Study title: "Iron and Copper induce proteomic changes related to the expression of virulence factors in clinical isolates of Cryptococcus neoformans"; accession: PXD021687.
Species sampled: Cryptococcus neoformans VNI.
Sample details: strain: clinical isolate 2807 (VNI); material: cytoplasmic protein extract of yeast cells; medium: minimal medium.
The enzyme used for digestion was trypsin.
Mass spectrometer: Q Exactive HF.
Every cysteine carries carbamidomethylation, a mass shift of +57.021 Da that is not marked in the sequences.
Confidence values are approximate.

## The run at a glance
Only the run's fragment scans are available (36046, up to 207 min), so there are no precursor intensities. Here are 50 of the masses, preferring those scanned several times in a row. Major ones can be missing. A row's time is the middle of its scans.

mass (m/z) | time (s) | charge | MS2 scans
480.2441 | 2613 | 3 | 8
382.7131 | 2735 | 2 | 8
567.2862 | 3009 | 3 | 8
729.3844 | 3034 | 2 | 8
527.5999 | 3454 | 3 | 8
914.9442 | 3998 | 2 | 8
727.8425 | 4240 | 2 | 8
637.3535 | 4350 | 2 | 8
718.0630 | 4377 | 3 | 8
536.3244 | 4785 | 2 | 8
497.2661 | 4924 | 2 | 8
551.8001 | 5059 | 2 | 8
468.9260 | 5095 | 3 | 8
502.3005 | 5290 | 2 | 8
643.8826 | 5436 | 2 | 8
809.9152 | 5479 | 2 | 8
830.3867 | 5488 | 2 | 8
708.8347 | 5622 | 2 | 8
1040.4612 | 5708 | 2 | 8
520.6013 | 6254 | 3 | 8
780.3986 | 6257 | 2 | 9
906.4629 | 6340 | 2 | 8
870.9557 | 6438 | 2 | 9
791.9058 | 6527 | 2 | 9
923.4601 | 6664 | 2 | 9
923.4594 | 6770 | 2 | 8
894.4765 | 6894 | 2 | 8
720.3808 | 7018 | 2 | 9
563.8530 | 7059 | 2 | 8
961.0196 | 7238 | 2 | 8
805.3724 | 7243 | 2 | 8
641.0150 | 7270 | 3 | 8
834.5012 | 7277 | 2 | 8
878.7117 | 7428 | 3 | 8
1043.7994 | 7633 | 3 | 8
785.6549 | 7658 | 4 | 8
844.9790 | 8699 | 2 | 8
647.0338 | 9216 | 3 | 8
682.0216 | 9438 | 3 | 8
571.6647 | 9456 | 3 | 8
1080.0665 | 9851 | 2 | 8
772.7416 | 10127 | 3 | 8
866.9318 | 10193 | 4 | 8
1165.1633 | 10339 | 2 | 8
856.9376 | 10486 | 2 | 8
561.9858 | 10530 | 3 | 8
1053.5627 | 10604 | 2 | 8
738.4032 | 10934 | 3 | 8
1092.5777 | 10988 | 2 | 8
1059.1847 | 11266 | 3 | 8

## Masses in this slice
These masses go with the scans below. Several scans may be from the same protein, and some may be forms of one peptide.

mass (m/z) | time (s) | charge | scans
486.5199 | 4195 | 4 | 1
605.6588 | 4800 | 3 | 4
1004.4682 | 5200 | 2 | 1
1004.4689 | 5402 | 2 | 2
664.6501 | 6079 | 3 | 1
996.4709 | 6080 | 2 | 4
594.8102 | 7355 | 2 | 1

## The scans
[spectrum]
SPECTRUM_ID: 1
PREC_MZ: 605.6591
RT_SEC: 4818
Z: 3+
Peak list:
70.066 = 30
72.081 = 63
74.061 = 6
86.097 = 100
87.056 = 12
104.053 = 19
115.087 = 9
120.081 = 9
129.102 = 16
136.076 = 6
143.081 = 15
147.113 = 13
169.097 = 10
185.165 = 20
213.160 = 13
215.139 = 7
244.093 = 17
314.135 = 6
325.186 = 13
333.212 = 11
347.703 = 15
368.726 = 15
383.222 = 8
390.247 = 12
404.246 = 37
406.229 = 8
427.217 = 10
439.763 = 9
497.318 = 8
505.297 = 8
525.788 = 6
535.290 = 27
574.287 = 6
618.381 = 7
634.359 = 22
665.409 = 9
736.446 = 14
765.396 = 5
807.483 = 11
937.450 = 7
Ions assigned:
147.113 → y1
74.061 → y1++
333.212 → y3
404.246 → y4
535.290 → y5
634.359 → y6
765.396 → y7
937.450 → y9
497.318 → b4
665.409 → b6
736.446 → b7
368.726 → b7++
807.483 → b8
439.763 → b9++
525.788 → b11++
129.102 → y1-H2O
115.087 → AA-CO internal
143.081 → AA internal
169.097 → PA internal
244.093 → AGD internal
70.066 → imm. P
72.081 → imm. V
86.097 → imm. L/I
87.056 → imm. N
104.053 → imm. M
Matches:
#1 LNRLPAAAAGDMVMASVK - confident, 99%

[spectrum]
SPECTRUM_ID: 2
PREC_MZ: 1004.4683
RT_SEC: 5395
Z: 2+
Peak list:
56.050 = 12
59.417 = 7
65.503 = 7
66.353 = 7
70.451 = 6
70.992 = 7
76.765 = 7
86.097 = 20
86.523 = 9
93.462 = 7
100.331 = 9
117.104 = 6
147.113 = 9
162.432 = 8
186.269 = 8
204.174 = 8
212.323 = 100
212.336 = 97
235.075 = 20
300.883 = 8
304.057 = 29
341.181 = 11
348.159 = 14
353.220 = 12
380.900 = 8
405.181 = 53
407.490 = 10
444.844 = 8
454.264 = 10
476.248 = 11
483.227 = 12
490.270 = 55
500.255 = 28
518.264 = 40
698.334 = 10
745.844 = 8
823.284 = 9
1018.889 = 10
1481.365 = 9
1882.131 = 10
Ions assigned:
147.113 → y1
476.248 → y5
745.844 → y15++
235.075 → b2
348.159 → b3
405.181 → b4
518.264 → b5
341.181 → b4-CH4SO
454.264 → b5-CH4SO
500.255 → b5-H2O
490.270 → a5
86.097 → imm. L/I
Matches:
#1 M(ox)SLGLPVGAVMNCADNSGAK - fairly confident, 90%

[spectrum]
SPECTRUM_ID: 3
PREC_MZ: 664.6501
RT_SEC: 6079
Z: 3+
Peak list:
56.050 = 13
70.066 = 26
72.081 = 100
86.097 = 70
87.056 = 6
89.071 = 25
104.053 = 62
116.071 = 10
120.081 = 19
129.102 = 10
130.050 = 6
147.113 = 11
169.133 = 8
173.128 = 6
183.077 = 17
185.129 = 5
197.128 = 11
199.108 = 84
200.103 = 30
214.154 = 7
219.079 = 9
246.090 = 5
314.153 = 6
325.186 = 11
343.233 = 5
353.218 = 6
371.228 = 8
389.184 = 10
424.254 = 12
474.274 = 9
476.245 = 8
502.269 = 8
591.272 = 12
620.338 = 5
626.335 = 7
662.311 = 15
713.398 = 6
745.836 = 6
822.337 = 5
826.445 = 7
Compared with scan 2, this peptide measures about 15.99 Da lighter. Shared peaks include scan 2's y1, y5 and y15++. Moved by the same mass: that scan's b2 to 219.079, b4 to 389.184, b5 to 502.269.
Ions assigned:
147.113 → y1
476.245 → y5
591.272 → y6
662.311 → y7
822.337 → y8
745.836 → y15++
219.079 → b2
389.184 → b4
502.269 → b5
826.445 → b9
129.102 → y1-H2O
314.153 → b3-H2O
474.274 → a5
169.133 → PV-CO internal
197.128 → PV internal
246.090 → MN internal
325.186 → PVGA internal
371.228 → SLGL internal
424.254 → PVGAV internal
70.066 → imm. P
72.081 → imm. V
86.097 → imm. L/I
87.056 → imm. N
104.053 → imm. M
Matches:
#1 MSLGLPVGAVMNCADNSGAK - fairly confident, 90%

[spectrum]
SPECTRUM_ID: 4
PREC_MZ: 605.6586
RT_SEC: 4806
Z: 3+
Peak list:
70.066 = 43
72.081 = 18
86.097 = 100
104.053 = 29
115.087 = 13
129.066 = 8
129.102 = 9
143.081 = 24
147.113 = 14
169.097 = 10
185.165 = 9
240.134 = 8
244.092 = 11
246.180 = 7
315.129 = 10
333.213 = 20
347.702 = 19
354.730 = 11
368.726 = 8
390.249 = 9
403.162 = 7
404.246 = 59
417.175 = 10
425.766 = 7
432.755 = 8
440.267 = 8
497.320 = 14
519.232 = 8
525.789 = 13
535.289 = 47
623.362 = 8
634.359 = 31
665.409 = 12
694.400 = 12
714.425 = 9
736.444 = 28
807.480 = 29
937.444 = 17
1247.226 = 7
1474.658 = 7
Same precursor as scan 1 and at about the same time. The peaks in common include that scan's b8, b11++, y1, y3, y4, y5, y6 and y9.
Ions assigned:
147.113 → y1
246.180 → y2
333.213 → y3
404.246 → y4
535.289 → y5
634.359 → y6
937.444 → y9
497.320 → b4
665.409 → b6
736.444 → b7
368.726 → b7++
807.480 → b8
525.789 → b11++
129.102 → y1-H2O
115.087 → AA-CO internal
129.066 → AG internal
143.081 → AA internal
169.097 → PA internal
240.134 → PAA internal
244.092 → AGD internal
315.129 → AAGD internal
403.162 → GDMV internal
70.066 → imm. P
72.081 → imm. V
86.097 → imm. L/I
104.053 → imm. M
Matches:
#1 LNRLPAAAAGDMVMASVK - confident, 99%

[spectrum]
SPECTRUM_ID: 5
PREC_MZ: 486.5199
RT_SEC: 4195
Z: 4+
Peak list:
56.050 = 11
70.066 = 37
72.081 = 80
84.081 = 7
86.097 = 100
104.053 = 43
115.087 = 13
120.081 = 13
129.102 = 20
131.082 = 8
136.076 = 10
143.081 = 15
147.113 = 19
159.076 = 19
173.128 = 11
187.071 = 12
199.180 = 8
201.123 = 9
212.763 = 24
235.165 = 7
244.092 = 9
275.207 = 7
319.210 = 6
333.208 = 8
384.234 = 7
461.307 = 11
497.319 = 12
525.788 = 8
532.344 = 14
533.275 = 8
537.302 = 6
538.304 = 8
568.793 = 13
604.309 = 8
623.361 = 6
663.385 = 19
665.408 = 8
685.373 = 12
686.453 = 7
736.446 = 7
Relative to scan 1, the neutral mass is about 128.10 Da heavier. Shared peaks include that scan's b4, b6, b7, b11++ and y1. Moved by the same mass: that scan's y3 to 461.307 (y4 here), y4 to 532.344 (y5 here), y5 to 663.385 (y6 here).
Ions assigned:
147.113 → y1
275.207 → y2
461.307 → y4
532.344 → y5
663.385 → y6
533.275 → y10++
568.793 → y11++
604.309 → y12++
384.234 → b3
497.319 → b4
665.408 → b6
333.208 → b6++
736.446 → b7
525.788 → b11++
129.102 → y1-H2O
115.087 → AA-CO internal
131.082 → AS-CO internal
143.081 → AA internal
159.076 → AS internal
244.092 → AGD internal
70.066 → imm. P
72.081 → imm. V
84.081 → imm. K-NH3
86.097 → imm. L/I
104.053 → imm. M
Matches:
#1 LNRLPAAAAGDMVMASVKK - confident, 99%

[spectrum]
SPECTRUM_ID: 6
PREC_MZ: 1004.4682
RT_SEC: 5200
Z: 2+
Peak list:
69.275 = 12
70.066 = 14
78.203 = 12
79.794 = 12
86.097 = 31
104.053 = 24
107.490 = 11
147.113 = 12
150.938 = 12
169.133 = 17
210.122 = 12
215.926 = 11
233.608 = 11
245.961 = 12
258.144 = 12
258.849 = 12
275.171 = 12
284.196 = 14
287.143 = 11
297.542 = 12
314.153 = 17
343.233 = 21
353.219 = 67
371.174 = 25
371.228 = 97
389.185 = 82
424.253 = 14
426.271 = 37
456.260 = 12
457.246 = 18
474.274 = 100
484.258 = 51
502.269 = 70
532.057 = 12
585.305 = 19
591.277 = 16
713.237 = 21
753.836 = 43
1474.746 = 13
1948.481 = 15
Relative to scan 3, the neutral mass is about 15.99 Da heavier. The peaks in common include scan 3's b4, b5, y1 and y6. Shifted by that mass, divided by the ion's charge: that scan's y15++ to 753.836.
Ions assigned:
147.113 → y1
275.171 → y3
591.277 → y6
753.836 → y15++
389.185 → b4
502.269 → b5
258.144 → y3-NH3
314.153 → b3-H2O
371.174 → b4-H2O
484.258 → b5-H2O
474.274 → a5
284.196 → LGL internal
371.228 → SLGL internal
424.253 → PVGAV internal
70.066 → imm. P
86.097 → imm. L/I
104.053 → imm. M
Matches:
#1 MSLGLPVGAVM(ox)NCADNSGAK - fairly confident, 90%

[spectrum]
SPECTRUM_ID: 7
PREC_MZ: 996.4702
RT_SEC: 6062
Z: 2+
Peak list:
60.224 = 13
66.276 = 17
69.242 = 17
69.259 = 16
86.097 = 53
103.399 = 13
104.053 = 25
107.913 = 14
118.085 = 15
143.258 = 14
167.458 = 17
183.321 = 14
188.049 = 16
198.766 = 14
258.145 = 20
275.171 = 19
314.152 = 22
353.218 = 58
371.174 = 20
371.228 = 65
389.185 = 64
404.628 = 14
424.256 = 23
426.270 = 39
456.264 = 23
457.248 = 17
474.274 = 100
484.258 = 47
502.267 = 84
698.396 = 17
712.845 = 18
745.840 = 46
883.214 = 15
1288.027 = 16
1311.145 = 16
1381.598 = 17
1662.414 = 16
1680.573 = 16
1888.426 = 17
The same neutral mass as scan 3, in a different charge state and at about the same time. Recurring here: that scan's b4, b5 and y15++.
Ions assigned:
275.171 → y3
745.840 → y15++
389.185 → b4
502.267 → b5
698.396 → b7
258.145 → y3-NH3
314.152 → b3-H2O
371.174 → b4-H2O
484.258 → b5-H2O
474.274 → a5
371.228 → SLGL internal
424.256 → PVGAV internal
86.097 → imm. L/I
104.053 → imm. M
Matches:
#1 MSLGLPVGAVMNCADNSGAK - tentative, 60%
#2 another sequence or form - tentative, 40%

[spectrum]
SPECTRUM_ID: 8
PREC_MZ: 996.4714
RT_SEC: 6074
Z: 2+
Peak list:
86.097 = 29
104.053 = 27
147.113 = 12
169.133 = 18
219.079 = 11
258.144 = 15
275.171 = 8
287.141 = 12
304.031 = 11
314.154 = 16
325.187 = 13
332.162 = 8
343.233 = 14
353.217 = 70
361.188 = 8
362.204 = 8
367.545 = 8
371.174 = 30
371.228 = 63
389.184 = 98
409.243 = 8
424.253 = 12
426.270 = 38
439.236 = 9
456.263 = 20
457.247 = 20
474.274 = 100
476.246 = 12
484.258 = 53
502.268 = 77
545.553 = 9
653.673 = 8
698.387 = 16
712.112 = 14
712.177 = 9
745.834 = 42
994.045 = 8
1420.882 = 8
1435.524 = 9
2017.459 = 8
Same neutral mass as scan 3, at another charge and at about the same time. Shared peaks include that scan's b2, b4, b5, y1, y5 and y15++.
Ions assigned:
147.113 → y1
275.171 → y3
362.204 → y4
476.246 → y5
745.834 → y15++
219.079 → b2
332.162 → b3
389.184 → b4
502.268 → b5
698.387 → b7
258.144 → y3-NH3
314.154 → b3-H2O
371.174 → b4-H2O
484.258 → b5-H2O
361.188 → a4
474.274 → a5
325.187 → PVGA internal
371.228 → SLGL internal
424.253 → PVGAV internal
86.097 → imm. L/I
104.053 → imm. M
Matches:
#1 MSLGLPVGAVMNCADNSGAK - fairly confident, 90%

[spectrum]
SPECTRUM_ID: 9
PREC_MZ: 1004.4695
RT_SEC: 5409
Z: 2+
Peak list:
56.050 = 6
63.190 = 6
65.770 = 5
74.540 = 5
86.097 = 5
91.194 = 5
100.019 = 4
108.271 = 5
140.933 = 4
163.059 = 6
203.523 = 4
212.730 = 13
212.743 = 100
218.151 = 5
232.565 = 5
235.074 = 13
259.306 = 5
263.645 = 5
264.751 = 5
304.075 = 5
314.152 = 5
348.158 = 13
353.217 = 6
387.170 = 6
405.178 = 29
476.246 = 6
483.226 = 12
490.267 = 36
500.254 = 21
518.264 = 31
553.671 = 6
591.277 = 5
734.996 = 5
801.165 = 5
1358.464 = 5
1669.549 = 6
The same precursor as scan 2 and at about the same time. The peaks in common include scan 2's b2, b3, b4, b5 and y5.
Ions assigned:
218.151 → y2
476.246 → y5
591.277 → y6
235.074 → b2
348.158 → b3
405.178 → b4
518.264 → b5
387.170 → b4-H2O
500.254 → b5-H2O
490.267 → a5
86.097 → imm. L/I
Matches:
#1 M(ox)SLGLPVGAVMNCADNSGAK - fairly confident, 90%

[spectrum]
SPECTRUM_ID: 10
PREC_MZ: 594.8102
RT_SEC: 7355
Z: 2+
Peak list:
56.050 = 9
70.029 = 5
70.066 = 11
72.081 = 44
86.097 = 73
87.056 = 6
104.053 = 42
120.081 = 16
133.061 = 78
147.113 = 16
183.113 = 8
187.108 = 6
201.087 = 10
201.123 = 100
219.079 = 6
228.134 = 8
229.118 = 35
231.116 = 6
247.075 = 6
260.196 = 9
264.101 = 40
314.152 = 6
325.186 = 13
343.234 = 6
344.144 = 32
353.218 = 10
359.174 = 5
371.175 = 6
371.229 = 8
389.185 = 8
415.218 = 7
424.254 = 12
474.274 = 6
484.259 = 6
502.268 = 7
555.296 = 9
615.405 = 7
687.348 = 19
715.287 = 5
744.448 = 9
Against scan 8, this peptide measures about 803.32 Da lighter. Shared peaks include scan 8's b2, b4 and b5.
Ions assigned:
133.061 → y1
264.101 → y2
687.348 → y7
219.079 → b2
389.185 → b4
502.268 → b5
247.075 → y2-NH3
314.152 → b3-H2O
371.175 → b4-H2O
484.259 → b5-H2O
474.274 → a5
183.113 → SL-H2O internal
201.123 → SL internal
228.134 → VGA internal
231.116 → VM internal
325.186 → PVGA internal
359.174 → GAVM internal
371.229 → SLGL internal
424.254 → PVGAV internal
555.296 → PVGAVM internal
70.066 → imm. P
72.081 → imm. V
86.097 → imm. L/I
87.056 → imm. N
104.053 → imm. M
Matches:
#1 MSLGLPVGAVMN - fairly confident, 85%
#2 another sequence or form - doubtful, 15%

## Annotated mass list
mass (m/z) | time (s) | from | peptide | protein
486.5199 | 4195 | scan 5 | LNRLPAAAAGDMVMASVKK | Large subunit ribosomal protein L23 (J9W225)
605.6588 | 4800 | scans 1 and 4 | LNRLPAAAAGDMVMASVK | Large subunit ribosomal protein L23 (J9W225)
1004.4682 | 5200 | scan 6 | MSLGLPVGAVM(ox)NCADNSGAK | Large subunit ribosomal protein L23 (J9W225)
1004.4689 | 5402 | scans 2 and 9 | M(ox)SLGLPVGAVMNCADNSGAK | Large subunit ribosomal protein L23 (J9W225)
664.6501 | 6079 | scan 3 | MSLGLPVGAVMNCADNSGAK | Large subunit ribosomal protein L23 (J9W225)
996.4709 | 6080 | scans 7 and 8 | MSLGLPVGAVMNCADNSGAK | Large subunit ribosomal protein L23 (J9W225)
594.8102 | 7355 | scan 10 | MSLGLPVGAVMN | Large subunit ribosomal protein L23 (J9W225)

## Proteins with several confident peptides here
- Scans 1, 2, 3, 4, 5, 6, 8, 9 and 10: 4 peptides of Large subunit ribosomal protein L23 (CNAG_01976, J9W225). These scans cover residues 14-33 and 47-65 of its 138 residues. Scan 7 may belong here too.